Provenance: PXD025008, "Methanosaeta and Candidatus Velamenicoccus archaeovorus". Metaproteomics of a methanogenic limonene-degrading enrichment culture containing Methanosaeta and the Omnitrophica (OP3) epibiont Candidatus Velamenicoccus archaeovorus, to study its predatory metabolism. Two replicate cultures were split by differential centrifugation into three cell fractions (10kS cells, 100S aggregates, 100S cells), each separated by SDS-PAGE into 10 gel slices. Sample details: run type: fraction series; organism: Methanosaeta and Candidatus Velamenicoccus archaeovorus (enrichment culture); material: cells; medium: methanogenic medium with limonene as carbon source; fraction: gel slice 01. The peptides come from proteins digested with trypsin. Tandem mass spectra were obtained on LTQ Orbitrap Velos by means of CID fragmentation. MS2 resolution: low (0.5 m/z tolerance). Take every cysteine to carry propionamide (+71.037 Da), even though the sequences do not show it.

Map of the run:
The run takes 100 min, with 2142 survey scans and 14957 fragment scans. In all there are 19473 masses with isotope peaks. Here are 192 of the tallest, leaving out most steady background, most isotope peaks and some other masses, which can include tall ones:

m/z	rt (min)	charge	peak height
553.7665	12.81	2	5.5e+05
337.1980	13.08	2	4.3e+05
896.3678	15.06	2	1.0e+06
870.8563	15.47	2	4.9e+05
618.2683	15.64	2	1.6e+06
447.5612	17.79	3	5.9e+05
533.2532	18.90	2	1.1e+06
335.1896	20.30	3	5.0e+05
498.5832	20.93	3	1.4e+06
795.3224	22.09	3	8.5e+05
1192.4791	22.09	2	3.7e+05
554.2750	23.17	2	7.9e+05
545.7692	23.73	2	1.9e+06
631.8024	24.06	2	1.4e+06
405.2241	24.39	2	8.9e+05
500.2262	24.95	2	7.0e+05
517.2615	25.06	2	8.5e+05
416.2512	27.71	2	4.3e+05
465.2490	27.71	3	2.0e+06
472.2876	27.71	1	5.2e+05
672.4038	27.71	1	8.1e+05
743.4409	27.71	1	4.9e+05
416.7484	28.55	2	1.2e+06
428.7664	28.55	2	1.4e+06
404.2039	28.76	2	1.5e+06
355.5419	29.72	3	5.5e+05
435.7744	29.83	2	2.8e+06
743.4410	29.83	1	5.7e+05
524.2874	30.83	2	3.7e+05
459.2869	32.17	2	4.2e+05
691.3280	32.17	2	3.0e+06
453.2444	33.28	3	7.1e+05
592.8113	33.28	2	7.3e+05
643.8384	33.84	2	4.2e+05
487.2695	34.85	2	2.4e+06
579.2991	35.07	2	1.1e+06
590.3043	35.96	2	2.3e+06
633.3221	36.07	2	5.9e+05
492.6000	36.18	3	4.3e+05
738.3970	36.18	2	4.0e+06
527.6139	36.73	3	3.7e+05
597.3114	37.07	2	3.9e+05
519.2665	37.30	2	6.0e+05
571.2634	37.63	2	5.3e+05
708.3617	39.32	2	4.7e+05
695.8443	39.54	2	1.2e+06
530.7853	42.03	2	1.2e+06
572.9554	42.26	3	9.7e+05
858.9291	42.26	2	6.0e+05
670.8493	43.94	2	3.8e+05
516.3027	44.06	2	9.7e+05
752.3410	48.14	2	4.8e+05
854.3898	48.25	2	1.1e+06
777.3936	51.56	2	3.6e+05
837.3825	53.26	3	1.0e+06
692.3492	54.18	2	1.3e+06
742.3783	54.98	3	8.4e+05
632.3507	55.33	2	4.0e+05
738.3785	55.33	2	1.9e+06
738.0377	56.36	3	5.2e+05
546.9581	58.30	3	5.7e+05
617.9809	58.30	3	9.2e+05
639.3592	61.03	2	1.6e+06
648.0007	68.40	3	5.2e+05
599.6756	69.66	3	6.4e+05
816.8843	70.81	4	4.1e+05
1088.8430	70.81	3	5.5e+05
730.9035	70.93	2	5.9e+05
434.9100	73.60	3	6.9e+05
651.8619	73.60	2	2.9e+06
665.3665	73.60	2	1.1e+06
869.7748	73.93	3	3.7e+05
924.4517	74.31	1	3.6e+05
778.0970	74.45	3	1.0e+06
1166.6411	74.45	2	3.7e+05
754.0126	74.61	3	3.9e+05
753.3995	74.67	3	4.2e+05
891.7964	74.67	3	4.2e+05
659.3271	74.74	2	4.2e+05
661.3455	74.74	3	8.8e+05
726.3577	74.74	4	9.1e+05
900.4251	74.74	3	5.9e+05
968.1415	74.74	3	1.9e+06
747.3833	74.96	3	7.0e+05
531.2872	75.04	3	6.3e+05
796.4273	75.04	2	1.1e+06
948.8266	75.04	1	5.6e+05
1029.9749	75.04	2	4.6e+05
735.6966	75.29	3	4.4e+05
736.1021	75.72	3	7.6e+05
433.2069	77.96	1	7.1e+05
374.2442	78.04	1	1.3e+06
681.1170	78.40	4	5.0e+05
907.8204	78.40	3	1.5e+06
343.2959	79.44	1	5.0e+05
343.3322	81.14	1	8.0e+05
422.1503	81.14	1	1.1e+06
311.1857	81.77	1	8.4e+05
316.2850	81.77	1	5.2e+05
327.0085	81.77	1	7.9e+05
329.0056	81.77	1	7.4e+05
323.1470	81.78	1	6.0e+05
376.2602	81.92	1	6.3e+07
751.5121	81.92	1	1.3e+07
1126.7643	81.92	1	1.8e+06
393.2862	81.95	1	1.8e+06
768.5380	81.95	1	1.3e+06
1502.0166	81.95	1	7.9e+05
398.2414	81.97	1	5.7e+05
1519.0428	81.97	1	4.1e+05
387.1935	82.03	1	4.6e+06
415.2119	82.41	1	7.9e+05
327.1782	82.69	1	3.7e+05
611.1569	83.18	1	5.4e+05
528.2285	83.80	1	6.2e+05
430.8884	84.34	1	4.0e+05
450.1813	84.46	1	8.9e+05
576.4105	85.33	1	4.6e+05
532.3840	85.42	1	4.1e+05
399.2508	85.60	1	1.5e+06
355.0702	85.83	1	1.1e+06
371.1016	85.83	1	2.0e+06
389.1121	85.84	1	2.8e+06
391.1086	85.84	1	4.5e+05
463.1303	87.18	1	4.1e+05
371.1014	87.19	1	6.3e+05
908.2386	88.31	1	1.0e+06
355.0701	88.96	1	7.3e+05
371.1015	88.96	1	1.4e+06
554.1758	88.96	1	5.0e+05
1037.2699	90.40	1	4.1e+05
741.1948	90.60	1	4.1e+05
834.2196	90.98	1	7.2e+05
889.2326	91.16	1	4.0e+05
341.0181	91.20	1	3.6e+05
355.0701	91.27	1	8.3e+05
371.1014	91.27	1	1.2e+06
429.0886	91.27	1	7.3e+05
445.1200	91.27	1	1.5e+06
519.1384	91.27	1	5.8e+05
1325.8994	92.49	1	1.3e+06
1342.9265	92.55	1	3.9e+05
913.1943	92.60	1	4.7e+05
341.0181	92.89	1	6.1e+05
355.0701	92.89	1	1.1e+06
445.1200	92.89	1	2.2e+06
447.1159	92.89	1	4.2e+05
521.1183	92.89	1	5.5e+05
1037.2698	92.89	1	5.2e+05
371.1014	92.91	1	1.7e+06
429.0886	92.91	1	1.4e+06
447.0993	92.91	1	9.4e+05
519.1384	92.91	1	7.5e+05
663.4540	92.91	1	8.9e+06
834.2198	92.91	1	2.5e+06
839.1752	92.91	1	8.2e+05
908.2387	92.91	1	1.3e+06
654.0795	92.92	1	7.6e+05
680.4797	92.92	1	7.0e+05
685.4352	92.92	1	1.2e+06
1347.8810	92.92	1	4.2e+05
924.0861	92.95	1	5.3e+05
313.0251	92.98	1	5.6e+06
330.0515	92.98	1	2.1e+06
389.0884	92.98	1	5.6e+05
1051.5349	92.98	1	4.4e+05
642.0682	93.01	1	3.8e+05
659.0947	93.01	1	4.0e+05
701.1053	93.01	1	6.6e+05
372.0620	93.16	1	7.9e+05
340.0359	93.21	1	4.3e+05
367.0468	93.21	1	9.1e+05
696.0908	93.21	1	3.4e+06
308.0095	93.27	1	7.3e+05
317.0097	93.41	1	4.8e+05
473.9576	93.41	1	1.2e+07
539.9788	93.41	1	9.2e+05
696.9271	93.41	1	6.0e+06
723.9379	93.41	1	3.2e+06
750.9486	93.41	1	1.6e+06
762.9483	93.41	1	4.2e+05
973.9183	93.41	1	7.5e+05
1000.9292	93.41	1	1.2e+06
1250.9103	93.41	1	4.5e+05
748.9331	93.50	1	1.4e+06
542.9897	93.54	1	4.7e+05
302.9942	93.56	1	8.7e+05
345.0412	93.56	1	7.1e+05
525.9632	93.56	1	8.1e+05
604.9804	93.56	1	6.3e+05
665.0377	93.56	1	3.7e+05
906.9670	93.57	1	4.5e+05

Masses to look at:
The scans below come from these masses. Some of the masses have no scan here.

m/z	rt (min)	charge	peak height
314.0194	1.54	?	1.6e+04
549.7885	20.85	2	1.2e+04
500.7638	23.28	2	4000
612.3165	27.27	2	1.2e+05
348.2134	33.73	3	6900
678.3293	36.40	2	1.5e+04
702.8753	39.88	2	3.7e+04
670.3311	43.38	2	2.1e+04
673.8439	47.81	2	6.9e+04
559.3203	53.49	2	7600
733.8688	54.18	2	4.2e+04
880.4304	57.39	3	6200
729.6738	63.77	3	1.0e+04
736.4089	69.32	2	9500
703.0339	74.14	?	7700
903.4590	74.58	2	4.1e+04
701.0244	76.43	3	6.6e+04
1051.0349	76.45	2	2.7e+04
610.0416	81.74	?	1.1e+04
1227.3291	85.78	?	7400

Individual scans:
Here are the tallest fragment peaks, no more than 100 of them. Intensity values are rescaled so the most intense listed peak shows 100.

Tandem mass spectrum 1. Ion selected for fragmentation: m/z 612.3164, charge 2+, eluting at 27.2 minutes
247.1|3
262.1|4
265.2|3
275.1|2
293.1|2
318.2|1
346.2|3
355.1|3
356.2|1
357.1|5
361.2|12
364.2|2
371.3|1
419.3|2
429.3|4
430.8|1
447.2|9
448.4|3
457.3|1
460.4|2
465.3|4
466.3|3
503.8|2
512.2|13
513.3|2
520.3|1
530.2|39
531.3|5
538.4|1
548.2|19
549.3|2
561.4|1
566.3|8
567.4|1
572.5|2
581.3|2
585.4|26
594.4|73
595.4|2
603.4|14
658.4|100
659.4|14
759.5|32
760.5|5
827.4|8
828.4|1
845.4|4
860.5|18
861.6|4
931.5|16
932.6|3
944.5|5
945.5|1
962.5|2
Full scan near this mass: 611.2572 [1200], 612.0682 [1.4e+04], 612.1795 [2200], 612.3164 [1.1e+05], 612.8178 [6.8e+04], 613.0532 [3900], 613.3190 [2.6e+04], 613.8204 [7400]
Explained peaks: y2 +SR 262.1, y3 +V 361.2, y6 +PTV 658.4, y7 +T 759.5, y8 +T 860.5, y9 +A 931.5, b2 +EY 293.1, b3 +A 364.2, b4 +T 465.3, b5 +T 566.3, b9 962.5, b3-H2O 346.2, b4-H2O 447.2, b8-H2O 845.4, b9-H2O 944.5, a2 265.2, b5-H2O or y10++ 548.2, precursor-H2O++ 603.4, b4-H2O iso1 448.4, b5 iso1 567.4, y6 iso1 659.4, y7 iso1 760.5, y8 iso1 861.6, y9 iso1 932.6, b9-H2O iso1 945.5
Candidates:
1) EYATTPTVVSR | near certain, 99%

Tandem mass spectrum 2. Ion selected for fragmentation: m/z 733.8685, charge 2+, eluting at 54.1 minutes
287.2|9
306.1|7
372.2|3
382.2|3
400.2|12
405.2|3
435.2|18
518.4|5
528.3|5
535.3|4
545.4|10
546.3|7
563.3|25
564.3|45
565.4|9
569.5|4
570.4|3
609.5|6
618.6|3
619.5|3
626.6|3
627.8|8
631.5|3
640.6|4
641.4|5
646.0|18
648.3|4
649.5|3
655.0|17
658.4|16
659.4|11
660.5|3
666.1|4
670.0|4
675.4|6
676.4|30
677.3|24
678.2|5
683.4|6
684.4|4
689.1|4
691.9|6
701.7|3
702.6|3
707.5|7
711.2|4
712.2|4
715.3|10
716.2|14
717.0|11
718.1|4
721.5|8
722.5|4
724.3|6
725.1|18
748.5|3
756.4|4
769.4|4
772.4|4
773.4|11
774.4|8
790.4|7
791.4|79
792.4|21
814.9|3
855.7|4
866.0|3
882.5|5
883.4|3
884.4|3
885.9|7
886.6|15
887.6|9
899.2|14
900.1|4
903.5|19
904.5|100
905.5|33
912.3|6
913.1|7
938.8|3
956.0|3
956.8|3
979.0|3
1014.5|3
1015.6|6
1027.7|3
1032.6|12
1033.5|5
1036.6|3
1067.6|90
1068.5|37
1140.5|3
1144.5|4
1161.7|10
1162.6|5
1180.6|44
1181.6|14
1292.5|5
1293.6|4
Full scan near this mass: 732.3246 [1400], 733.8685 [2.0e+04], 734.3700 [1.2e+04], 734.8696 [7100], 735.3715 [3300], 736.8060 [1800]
Explained peaks: y2 +MR 306.1, y3 +E 435.2, y4 +E 564.3, y5 +I 677.3, y6 +N 791.4, y7 +L 904.5, y8 +Y 1067.6, y9 +L 1180.6, y10++ +Q 655.0, y11++ +G 683.4, b3 +TGQ 287.2, b4 +L 400.2, b5 +Y 563.3, b6 +L 676.4, b7 +N 790.4, b8 +I 903.5, b9 +E 1032.6, b10 +E 1161.7, b11 +M 1292.5, y10-H2O++ 646.0, b4-H2O 382.2, b5-H2O 545.4, b6-H2O 658.4, b7-H2O 772.4, b9-H2O 1014.5, b9-NH3 1015.6, b10-NH3 1144.5, a4 372.2, a5 535.3, b7-NH3 or y6-H2O 773.4, b8-NH3 or y7-H2O 886.6, precursor-H2O++ 725.1, y4 iso1 565.4, y5 iso1 678.2, y6 iso1 792.4, y7 iso1 905.5, b9 iso1 1033.5, y8 iso1 1068.5, y9 iso1 1181.6, b11 iso1 1293.6
Candidates:
1) TGQLYLNIEEMR | near certain, 99%

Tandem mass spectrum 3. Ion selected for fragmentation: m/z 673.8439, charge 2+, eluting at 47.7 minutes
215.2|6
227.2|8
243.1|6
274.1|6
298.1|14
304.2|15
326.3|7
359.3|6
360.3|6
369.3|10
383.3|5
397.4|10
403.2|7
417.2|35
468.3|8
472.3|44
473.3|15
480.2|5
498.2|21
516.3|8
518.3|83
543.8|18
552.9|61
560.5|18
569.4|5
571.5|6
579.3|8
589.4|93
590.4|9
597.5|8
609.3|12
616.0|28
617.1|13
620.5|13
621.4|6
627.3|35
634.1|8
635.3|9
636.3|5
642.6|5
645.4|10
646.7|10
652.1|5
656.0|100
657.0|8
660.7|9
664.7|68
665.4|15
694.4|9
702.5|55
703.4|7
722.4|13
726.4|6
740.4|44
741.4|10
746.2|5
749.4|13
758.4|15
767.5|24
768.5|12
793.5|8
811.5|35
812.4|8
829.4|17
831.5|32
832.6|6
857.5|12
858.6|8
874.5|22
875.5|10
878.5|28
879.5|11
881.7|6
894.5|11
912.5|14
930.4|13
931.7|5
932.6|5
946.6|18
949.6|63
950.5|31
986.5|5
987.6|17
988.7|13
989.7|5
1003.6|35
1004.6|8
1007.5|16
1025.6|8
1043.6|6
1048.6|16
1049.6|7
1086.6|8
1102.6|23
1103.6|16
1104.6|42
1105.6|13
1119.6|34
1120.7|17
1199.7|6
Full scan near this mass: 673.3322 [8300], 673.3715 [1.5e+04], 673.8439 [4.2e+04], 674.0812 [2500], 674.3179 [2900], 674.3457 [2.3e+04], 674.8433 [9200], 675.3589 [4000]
Explained peaks: y2 +ER 304.2, y3 +L 417.2, y4 +T 518.3, y5 +A 589.4, y6 +L 702.5, y7 +E 831.5, y8 +D 946.6, y9 +G 1003.6, y10 +T 1104.6, y10++ 552.9, b2 +EL 243.1, b5 +TGD 516.3, b6 +E 645.4, b7 +L 758.4, b8 +A 829.4, b9 +T 930.4, b10 +L 1043.6, y9-NH3 986.5, y10-H2O 1086.6, y11-H2O 1199.7, b3-H2O 326.3, b4-H2O 383.3, b5-H2O 498.2, b6-H2O 627.3, b7-H2O 740.4, b8-H2O 811.5, b9-H2O 912.5, b10-H2O 1025.6, a2 215.2, precursor-H2O++ 664.7, y5 iso1 590.4, y6 iso1 703.4, b7-H2O iso1 741.4, y7 iso1 832.6, y9 iso1 1004.6, y10 iso1 1105.6
Candidates:
1) ELTGDELATLER | near certain, 99%

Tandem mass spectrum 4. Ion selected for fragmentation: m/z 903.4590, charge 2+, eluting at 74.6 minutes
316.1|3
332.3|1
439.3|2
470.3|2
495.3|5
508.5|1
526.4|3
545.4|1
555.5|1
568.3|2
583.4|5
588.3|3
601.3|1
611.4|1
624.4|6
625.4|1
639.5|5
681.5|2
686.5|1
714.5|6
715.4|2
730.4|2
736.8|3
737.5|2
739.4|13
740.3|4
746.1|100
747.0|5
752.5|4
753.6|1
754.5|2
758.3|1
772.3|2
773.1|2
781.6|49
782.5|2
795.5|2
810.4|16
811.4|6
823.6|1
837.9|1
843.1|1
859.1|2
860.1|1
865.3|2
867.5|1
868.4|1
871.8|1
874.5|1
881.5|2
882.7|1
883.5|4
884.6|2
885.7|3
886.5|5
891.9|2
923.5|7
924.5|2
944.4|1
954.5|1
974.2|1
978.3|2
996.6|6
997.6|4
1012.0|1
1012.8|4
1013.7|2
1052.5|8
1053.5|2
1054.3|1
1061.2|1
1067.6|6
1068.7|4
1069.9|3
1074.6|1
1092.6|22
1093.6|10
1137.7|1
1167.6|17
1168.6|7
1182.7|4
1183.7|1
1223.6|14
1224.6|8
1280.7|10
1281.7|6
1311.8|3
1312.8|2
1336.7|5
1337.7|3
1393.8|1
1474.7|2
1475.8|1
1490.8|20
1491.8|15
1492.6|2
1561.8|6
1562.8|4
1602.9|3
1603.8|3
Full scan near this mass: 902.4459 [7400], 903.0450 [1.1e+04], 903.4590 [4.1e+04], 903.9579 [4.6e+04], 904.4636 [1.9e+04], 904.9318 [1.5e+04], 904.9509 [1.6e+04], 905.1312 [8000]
Explained peaks: y10 1092.6, y11 +M 1223.6, y12 +I 1336.7, b5 470.3, b6 +I 583.4, b7 +M 714.5, b7 iso1 715.4, y10 iso1 1093.6, y11 iso1 1224.6, y12 iso1 1337.7
Candidates:
1) GLDALIMPSIAEESFGR | very likely, 90%

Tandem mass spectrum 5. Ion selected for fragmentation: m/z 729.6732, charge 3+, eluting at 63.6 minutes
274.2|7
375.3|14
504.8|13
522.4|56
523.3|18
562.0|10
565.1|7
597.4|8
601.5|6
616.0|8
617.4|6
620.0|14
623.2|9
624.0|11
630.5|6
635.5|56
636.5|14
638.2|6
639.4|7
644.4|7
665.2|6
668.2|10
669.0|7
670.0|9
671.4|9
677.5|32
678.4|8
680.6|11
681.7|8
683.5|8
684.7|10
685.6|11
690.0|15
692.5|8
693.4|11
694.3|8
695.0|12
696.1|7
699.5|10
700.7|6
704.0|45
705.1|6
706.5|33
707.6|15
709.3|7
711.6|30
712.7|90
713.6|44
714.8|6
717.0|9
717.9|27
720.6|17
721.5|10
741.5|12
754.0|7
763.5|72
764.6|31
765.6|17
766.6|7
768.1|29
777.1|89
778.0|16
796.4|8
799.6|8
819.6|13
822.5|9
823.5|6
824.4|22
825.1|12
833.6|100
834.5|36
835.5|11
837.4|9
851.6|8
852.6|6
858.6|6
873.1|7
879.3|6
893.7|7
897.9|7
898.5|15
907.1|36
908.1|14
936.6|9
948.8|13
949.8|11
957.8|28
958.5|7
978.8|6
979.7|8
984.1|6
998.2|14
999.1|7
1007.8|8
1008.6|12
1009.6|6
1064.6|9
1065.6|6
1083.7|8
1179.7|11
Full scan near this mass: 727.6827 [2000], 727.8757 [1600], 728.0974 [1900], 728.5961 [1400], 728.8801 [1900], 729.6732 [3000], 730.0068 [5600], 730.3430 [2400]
Explained peaks: y2 +VR 274.2, y3 +T 375.3, y4 +F 522.4, y5 +L 635.5, y6 +A 706.5, y7 +G 763.5, y10 +DDA 1064.6, y11 +D 1179.7, y12++ +W 683.5, b6 597.4, b9 +PAG 822.5, b10++ +W 504.8, b12++ +DD 620.0, b13++ +D 677.5, b14++ +A 712.7, b15++ +G 741.5, b16++ +A 777.1, b17++ +L 833.6, b18++ +F 907.1, b19++ +T 957.8, y5-H2O 617.4, b14-H2O++ 704.0, b16-H2O++ 768.1, b20-H2O++ 998.2, y4 iso1 523.3, y5 iso1 636.5, y6 iso1 707.6, y7 iso1 764.6, y10 iso1 1065.6
Candidates:
1) DGLHSSPAGWDDDAGALFTVR | near certain, 99%

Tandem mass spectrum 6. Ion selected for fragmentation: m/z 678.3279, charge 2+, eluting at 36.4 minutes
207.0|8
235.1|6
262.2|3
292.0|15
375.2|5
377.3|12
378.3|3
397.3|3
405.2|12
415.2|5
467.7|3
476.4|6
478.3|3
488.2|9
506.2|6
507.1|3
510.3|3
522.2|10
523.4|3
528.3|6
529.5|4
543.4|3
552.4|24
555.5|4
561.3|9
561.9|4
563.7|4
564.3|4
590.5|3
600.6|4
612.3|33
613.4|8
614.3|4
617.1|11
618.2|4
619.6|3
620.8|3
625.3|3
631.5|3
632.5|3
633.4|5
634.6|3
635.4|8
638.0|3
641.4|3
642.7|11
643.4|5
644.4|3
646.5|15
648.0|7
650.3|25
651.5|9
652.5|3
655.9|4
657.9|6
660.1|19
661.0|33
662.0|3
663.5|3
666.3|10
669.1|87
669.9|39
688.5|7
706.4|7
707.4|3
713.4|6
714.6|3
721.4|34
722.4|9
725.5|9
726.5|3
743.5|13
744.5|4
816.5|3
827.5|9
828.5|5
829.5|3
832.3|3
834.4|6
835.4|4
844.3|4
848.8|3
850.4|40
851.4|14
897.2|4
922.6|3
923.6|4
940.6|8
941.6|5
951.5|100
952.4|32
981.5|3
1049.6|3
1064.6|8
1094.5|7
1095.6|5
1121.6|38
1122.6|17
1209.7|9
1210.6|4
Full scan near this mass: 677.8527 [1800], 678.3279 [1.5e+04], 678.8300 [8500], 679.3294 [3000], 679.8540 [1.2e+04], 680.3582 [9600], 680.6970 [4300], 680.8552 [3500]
Explained peaks: y2 +DK 262.2, y3 +L 375.2, y4 +M(+15.99) 522.2, y5 +Q 650.3, y6 +A 721.4, y7 +E 850.4, y8 +T 951.5, y9 +L 1064.6, y10 +G 1121.6, y10++ 561.3, y11++ +Y 642.7, b2 +AY 235.1, b3 +G 292.0, b4 +L 405.2, b5 +T 506.2, b6 +E 635.4, b7 +A 706.4, b8 +Q 834.4, b9 +M(+15.99) 981.5, b10 +L 1094.5, y5-NH3 633.4, y7-H2O 832.3, y10-H2O++ 552.4, b5-H2O 488.2, b8-H2O 816.5, a2 207.0, a4 377.3, a5 478.3, precursor-H2O++ 669.1, y4 iso1 523.4, y5 iso1 651.5, b7 iso1 707.4, y6 iso1 722.4, y7 iso1 851.4, y8 iso1 952.4, b10 iso1 1095.6, y10 iso1 1122.6
Candidates:
1) AYGLTEAQM(+15.99)LDK | near certain, 99%

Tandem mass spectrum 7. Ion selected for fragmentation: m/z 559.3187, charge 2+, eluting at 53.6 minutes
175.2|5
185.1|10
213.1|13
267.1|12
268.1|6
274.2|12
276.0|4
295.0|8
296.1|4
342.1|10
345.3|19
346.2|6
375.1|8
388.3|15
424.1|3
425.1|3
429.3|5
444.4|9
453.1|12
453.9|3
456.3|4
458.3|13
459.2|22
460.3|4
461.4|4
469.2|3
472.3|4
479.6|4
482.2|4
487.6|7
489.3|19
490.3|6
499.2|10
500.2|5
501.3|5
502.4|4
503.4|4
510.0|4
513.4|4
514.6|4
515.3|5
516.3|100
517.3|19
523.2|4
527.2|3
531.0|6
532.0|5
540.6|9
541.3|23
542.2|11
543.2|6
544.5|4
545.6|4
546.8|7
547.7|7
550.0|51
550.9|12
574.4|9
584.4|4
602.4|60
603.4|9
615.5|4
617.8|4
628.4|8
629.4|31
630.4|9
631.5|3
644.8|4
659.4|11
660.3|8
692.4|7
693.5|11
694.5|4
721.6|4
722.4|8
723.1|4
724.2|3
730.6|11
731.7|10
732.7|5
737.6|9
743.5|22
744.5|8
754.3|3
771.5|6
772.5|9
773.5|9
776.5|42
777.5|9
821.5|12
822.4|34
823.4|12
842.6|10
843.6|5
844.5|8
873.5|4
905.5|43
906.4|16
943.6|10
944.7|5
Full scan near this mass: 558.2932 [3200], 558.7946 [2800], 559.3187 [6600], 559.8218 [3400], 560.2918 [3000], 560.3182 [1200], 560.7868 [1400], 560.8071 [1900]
Explained peaks: y1 +R 175.2, y2 +V 274.2, y3 +N 388.3, y4 +A 459.2, y5 +G 516.3, y6 +L 629.4, y7 +F 776.5, y8 +E 905.5, b2 +VL 213.1, b3 +E 342.1, b4 +F 489.3, b5 +L 602.4, b6 +G 659.4, b7 +A 730.6, b8 +N 844.5, b9 +V 943.6, b5-H2O 584.4, a2 185.1, a5 574.4, precursor-H2O++ 550.0, y4 iso1 460.3, b4 iso1 490.3, y5 iso1 517.3, b5 iso1 603.4, y6 iso1 630.4, y7 iso1 777.5, y8 iso1 906.4, b9 iso1 944.7
Candidates:
1) VLEFLGANVR | very likely, 90%

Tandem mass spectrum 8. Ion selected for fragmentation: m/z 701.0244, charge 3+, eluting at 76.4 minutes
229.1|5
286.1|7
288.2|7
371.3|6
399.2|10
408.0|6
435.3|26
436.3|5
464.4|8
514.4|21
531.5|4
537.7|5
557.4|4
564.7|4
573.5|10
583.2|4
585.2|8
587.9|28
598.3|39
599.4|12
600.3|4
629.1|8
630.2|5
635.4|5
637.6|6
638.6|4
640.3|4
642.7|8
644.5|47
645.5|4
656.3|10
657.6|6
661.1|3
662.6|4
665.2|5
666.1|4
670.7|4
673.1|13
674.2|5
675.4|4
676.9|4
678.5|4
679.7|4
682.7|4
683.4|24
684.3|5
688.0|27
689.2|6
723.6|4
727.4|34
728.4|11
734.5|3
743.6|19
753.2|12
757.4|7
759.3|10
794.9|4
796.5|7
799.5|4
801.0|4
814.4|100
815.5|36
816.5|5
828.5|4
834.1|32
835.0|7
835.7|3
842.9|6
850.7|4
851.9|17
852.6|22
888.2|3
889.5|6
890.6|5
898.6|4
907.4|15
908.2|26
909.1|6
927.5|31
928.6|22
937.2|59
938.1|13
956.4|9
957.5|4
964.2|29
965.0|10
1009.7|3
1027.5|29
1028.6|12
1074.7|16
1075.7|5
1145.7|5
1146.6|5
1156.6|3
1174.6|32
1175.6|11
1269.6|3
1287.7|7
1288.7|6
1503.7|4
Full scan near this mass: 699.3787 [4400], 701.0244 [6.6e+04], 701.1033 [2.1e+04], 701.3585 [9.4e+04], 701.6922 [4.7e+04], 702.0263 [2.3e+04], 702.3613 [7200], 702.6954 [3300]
Explained peaks: y2 +LR 288.2, y3 +F 435.3, y4 +Y 598.3, y5 +E 727.4, y6 +S 814.4, y7 +I 927.5, y7++ 464.4, y8 +F 1074.7, y9 +A 1145.7, y9++ 573.5, y10++ +Q 637.6, y11++ +A 673.1, y12++ +T 723.6, y13++ +A 759.3, y15++ +DA 851.9, y17++ +GI 937.2, b2 +DL 229.1, b3 +G 286.1, b4 +I 399.2, b6 +DA 585.2, b7 +A 656.3, b8 +T 757.4, b9 +A 828.5, b10 +Q 956.4, b11 +A 1027.5, b12 +F 1174.6, b12++ 587.9, b13 +I 1287.7, b13++ 644.5, b14++ +S 688.0, b15 +E 1503.7, b16++ +Y 834.1, b17++ +F 907.4, b18++ +L 964.2, y6-H2O 796.5, b12-H2O 1156.6, b15-H2O++ 743.6, b11++ or b5 514.4, y3 iso1 436.3, y4 iso1 599.4, y5 iso1 728.4, y6 iso1 815.5, y7 iso1 928.6, b10 iso1 957.5, b11 iso1 1028.6, y8 iso1 1075.7, b12 iso1 1175.6, b13 iso1 1288.7
Candidates:
1) DLGIDAATAQAFISEYFLR | near certain, 99%

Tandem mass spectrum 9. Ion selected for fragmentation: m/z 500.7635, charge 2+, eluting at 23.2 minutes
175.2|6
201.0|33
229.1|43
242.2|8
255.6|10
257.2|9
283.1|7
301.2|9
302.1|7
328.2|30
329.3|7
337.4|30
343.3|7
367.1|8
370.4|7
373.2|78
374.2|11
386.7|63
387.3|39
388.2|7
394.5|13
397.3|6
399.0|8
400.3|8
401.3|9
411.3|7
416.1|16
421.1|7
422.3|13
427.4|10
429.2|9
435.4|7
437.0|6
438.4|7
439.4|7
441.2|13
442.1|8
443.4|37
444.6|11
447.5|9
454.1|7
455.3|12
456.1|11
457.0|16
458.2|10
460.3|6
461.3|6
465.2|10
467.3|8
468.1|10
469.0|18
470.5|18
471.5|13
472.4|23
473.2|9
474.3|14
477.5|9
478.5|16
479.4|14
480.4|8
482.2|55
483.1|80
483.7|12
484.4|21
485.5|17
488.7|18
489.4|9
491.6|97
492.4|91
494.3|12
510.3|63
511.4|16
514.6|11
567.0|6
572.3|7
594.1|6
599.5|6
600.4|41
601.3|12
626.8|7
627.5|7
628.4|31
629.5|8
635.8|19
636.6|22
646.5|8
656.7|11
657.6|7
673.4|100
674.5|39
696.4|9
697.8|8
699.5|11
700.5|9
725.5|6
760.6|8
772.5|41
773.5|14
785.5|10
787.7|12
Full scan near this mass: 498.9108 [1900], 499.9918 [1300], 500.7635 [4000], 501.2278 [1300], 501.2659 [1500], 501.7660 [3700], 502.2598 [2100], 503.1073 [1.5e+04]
Explained peaks: y1 +R 175.2, y3 +PT 373.2, y4 +H 510.3, y5 +Y 673.4, y5++ 337.4, y6 +V 772.5, y6++ 386.7, y7++ +L 443.4, b2 +DL 229.1, b3 +V 328.2, b5 +YH 628.4, b6 +P 725.5, a2 201.0, precursor-H2O++ 491.6, y3 iso1 374.2, y4 iso1 511.4, b5 iso1 629.5, y5 iso1 674.5, y6 iso1 773.5
Candidates:
1) DLVYHPTR | near certain, 99%

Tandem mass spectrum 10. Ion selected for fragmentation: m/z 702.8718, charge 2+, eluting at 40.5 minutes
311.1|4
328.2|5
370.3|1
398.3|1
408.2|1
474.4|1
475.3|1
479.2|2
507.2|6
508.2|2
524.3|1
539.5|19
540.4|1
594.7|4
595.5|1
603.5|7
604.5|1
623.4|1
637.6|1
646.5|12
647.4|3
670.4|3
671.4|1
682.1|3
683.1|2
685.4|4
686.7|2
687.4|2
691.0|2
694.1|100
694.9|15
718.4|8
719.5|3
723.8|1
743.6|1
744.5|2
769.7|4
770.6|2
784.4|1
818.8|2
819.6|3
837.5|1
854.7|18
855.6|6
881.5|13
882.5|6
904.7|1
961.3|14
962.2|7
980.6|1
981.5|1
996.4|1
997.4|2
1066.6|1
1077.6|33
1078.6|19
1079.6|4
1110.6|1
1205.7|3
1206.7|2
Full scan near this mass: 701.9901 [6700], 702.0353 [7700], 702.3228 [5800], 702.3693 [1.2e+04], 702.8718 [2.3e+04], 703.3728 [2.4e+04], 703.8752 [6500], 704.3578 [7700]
Explained peaks: y4 474.4, y6 +DE 718.4, y7 +Y 881.5, y9 +PV 1077.6, y9++ 539.5, y10 +Q 1205.7, b3 +QAQ 328.2, b6 +PVY 687.4, b3-NH3 311.1, b5-NH3 507.2, b6-NH3 670.4, precursor-H2O++ 694.1, b5-NH3 iso1 508.2, b6-NH3 iso1 671.4, y6 iso1 719.5, y7 iso1 882.5, y9 iso1 1078.6, y10 iso1 1206.7
Candidates:
1) QAQPVYDETILK | near certain, 99%

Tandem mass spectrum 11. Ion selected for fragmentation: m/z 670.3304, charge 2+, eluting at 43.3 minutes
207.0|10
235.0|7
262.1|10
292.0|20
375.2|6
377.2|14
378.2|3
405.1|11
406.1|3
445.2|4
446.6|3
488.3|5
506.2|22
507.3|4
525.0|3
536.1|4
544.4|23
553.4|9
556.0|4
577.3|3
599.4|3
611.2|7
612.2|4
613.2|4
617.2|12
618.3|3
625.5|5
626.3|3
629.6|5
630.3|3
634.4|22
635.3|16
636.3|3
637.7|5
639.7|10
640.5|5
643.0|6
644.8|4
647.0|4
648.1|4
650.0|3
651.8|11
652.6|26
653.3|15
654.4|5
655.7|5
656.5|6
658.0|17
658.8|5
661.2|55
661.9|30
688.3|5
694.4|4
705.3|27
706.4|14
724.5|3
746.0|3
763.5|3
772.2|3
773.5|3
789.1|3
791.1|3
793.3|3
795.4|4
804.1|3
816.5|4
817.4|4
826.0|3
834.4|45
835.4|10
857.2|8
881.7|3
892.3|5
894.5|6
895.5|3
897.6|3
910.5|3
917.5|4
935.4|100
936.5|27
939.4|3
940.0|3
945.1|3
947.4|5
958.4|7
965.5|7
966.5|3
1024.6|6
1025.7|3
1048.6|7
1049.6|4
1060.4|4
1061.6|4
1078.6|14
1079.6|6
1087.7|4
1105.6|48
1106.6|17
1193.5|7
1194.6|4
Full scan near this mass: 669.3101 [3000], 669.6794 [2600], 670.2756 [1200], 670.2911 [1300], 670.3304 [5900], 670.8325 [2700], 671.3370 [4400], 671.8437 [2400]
Compared with scan 6, this peptide measures about 15.99 Da lighter. Shared peaks include scan 6's b2, b3, b4, b7, y2 and y3. Moved by the same mass: that scan's b9 to 965.5, b10 to 1078.6, y5 to 634.4, y6 to 705.3, y7 to 834.4.
Explained peaks: y2 +DK 262.1, y3 +L 375.2, y5 +QM 634.4, y6 +A 705.3, y7 +E 834.4, y8 +T 935.4, y9 +L 1048.6, y10 +G 1105.6, y10++ 553.4, b2 +AY 235.0, b3 +G 292.0, b4 +L 405.1, b7 +TEA 706.4, b9 +QM 965.5, b10 +L 1078.6, b11 +D 1193.5, y10-H2O++ 544.4, b9-H2O 947.4, b10-H2O 1060.4, a2 207.0, a4 377.2, y4 or b5 506.2, b6-H2O or y5-NH3 617.2, precursor-H2O++ 661.2, b4 iso1 406.1, y7 iso1 835.4, y8 iso1 936.5, b9 iso1 966.5, y9 iso1 1049.6, b10 iso1 1079.6, y10 iso1 1106.6, b11 iso1 1194.6
Candidates:
1) AYGLTEAQMLDK | near certain, 99%

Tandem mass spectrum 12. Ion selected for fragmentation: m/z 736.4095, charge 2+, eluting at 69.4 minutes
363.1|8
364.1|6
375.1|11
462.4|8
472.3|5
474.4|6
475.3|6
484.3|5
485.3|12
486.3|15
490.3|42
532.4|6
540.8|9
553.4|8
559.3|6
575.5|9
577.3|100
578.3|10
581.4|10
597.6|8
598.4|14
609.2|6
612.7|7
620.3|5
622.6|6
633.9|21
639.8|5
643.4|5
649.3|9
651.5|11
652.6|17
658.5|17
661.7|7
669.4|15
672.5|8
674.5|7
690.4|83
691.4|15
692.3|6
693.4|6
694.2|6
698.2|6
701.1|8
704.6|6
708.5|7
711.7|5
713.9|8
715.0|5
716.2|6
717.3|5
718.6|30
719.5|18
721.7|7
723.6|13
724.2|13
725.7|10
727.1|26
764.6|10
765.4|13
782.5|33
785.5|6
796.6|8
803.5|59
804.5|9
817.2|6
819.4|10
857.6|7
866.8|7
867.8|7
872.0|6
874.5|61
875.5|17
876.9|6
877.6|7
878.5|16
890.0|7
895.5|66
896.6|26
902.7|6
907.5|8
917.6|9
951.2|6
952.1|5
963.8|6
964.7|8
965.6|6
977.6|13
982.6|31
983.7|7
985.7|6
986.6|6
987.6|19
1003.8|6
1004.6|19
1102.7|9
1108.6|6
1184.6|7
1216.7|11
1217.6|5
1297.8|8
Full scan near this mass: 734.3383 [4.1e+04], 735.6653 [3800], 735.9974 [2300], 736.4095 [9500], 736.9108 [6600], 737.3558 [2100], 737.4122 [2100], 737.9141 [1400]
Explained peaks: y3 +SIR 375.1, y4 +D 490.3, y5 +S 577.3, y6 +L 690.4, y7 +L 803.5, y8 +A 874.5, y9 +L 987.6, y10 +D 1102.7, y11 +N 1216.7, y12++ +V 658.5, b5 485.3, b6 +L 598.4, b7 +A 669.4, b8 +L 782.5, b9 +L 895.5, b10 +S 982.6, b12 +DS 1184.6, y4-H2O 472.3, y5-H2O 559.3, y6-H2O 672.5, y7-H2O 785.5, y8-NH3 857.6, b6-NH3 581.4, b8-NH3 765.4, b9-NH3 878.5, y5 iso1 578.3, y6 iso1 691.4, y7 iso1 804.5, y8 iso1 875.5, b9 iso1 896.6, b10 iso1 983.7, y11 iso1 1217.6
Candidates:
1) GVVNDLALLSDSIR | near certain, 99%

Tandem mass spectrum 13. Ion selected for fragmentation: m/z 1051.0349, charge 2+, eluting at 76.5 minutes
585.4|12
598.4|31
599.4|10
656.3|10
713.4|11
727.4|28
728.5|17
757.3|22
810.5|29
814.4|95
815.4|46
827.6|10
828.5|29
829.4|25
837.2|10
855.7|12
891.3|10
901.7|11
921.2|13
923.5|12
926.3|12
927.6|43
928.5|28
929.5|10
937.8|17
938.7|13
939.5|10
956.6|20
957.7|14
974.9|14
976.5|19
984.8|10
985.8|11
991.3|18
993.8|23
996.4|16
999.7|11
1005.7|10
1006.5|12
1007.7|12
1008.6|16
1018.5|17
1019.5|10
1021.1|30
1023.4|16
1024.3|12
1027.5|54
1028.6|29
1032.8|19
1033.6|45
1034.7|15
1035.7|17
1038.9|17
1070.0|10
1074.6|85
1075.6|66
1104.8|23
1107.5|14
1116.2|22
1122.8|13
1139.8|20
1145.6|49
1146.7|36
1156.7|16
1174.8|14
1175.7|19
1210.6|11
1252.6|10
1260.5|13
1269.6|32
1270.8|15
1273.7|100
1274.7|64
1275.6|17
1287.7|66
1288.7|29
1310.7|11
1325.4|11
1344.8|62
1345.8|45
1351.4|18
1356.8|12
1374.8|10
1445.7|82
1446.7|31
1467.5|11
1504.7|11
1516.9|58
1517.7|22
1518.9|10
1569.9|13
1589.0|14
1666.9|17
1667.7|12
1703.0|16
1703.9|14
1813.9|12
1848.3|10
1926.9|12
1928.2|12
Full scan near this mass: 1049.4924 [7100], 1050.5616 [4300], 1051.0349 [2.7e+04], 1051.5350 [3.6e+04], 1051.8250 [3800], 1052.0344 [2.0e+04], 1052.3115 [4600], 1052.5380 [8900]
Same neutral mass as scan 8, in a different charge state and at about the same time. The peaks in common include that scan's b12, b13, y4, y5, y6, y7, y8 and y9.
Explained peaks: y4 598.4, y5 +E 727.4, y6 +S 814.4, y7 +I 927.6, y8 +F 1074.6, y9 +A 1145.6, y10 +Q 1273.7, y11 +A 1344.8, y12 +T 1445.7, y13 +A 1516.9, y15 +DA 1703.0, b6 585.4, b7 +A 656.3, b8 +T 757.3, b9 +A 828.5, b10 +Q 956.6, b11 +A 1027.5, b12 +F 1174.8, b13 +I 1287.7, b14 +S 1374.8, b16 +EY 1666.9, b17 +F 1813.9, y14-H2O 1569.9, b9-H2O 810.5, b12-H2O 1156.7, b13-H2O 1269.6, b14-H2O 1356.8, y4 iso1 599.4, y5 iso1 728.5, y6 iso1 815.4, y7 iso1 928.5, b10 iso1 957.7, b11 iso1 1028.6, y8 iso1 1075.6, y9 iso1 1146.7, b13-H2O iso1 1270.8, y10 iso1 1274.7, b13 iso1 1288.7, y11 iso1 1345.8, y12 iso1 1446.7, b16 iso1 1667.7, y15 iso1 1703.9
Candidates:
1) DLGIDAATAQAFISEYFLR | near certain, 99%

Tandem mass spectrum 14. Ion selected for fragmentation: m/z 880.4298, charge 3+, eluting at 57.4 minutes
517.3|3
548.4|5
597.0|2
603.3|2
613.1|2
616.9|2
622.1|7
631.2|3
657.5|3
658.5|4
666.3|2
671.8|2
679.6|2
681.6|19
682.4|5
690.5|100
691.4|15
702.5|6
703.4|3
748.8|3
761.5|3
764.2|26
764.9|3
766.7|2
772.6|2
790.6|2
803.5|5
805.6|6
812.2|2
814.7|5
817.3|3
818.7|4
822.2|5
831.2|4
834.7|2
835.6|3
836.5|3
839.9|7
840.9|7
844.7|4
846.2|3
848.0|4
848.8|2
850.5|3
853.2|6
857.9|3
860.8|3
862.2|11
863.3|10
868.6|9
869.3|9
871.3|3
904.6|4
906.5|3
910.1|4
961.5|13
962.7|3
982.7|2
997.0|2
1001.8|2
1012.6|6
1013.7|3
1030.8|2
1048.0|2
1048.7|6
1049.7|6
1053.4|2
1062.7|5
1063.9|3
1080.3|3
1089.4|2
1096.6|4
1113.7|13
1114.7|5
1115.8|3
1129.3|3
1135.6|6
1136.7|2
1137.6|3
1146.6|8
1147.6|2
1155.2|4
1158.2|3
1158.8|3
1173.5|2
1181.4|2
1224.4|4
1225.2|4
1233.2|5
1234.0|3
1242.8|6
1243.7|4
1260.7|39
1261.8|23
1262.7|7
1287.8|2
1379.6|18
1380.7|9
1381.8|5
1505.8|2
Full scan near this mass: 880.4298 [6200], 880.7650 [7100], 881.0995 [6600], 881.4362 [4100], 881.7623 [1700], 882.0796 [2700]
Explained peaks: y4 517.3, y6 +NA 702.5, y7 +T 803.5, y8 +T 904.6, y9 +G 961.5, y10 +S 1048.7, y11 +S 1135.6, y13 +PM(+15.99) 1379.6, y13++ 690.5, y14++ +F 764.2, b10 1012.6, b11 +T 1113.7, b12 +F 1260.7, b17++ 868.6, y13-H2O++ 681.6, y16-H2O++ 862.2, y6 iso1 703.4, y9 iso1 962.7, b10 iso1 1013.7, b11 iso1 1114.7, y11 iso1 1136.7, b12 iso1 1261.8, y13 iso1 1380.7
Candidates:
1) LGALKGDDELTFPM(+15.99)SSGTTNAWGVR | near certain, 99%

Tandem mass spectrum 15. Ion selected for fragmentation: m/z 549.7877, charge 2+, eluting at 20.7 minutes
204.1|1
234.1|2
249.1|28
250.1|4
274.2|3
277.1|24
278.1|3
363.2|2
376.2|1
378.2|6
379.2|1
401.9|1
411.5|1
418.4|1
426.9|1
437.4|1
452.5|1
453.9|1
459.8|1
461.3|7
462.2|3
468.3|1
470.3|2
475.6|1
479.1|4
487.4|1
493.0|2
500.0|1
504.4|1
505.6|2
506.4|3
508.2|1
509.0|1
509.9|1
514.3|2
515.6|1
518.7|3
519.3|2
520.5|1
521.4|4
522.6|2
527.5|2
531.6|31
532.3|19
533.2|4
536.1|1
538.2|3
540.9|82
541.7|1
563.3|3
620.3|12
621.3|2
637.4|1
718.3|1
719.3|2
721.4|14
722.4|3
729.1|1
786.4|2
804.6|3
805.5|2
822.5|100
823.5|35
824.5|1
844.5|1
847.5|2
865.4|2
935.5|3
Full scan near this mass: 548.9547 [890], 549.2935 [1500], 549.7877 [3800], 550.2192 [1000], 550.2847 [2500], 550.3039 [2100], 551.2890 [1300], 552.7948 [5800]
Explained peaks: y2 +SK 234.1, y3 +E 363.2, y5 +TV 563.3, y6 +G 620.3, y7 +T 721.4, y8 +T 822.5, y9 +I 935.5, b2 +YI 277.1, b3 +T 378.2, b4 +T 479.1, b8 865.4, b4-H2O 461.3, b8-H2O 847.5, a2 249.1, precursor-H2O++ 540.9, b3 iso1 379.2, y6 iso1 621.3, y7 iso1 722.4, y8 iso1 823.5
Candidates:
1) YITTGTVESK | near certain, 99%

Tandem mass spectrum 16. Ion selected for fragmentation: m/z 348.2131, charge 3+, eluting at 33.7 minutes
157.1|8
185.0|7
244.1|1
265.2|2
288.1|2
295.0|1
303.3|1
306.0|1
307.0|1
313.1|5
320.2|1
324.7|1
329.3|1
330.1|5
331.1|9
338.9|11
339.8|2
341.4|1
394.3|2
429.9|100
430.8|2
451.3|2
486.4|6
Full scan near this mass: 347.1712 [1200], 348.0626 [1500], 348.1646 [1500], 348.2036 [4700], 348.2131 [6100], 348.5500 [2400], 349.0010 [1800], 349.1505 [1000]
Explained peaks: y2 +LR 288.1, y4++ +IK 265.2, y6++ +EE 394.3, y7++ +A 429.9, y8++ +L 486.4, b2 +AL 185.0
Candidates:
1) ALAEEIKLR | near certain, 99%

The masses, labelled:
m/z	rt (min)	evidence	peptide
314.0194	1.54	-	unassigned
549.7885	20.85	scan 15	YITTGTVESK
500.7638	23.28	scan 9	DLVYHPTR
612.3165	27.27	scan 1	EYATTPTVVSR
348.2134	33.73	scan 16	ALAEEIKLR
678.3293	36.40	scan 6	AYGLTEAQM(+15.99)LDK
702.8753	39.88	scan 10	QAQPVYDETILK
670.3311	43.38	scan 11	AYGLTEAQMLDK
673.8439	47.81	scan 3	ELTGDELATLER
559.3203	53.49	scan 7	VLEFLGANVR
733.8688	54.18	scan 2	TGQLYLNIEEMR
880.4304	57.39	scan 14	LGALKGDDELTFPM(+15.99)SSGTTNAWGVR
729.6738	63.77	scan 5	DGLHSSPAGWDDDAGALFTVR
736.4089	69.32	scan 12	GVVNDLALLSDSIR
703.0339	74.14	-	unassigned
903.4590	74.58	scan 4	GLDALIMPSIAEESFGR
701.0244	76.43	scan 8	DLGIDAATAQAFISEYFLR
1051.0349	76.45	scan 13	DLGIDAATAQAFISEYFLR
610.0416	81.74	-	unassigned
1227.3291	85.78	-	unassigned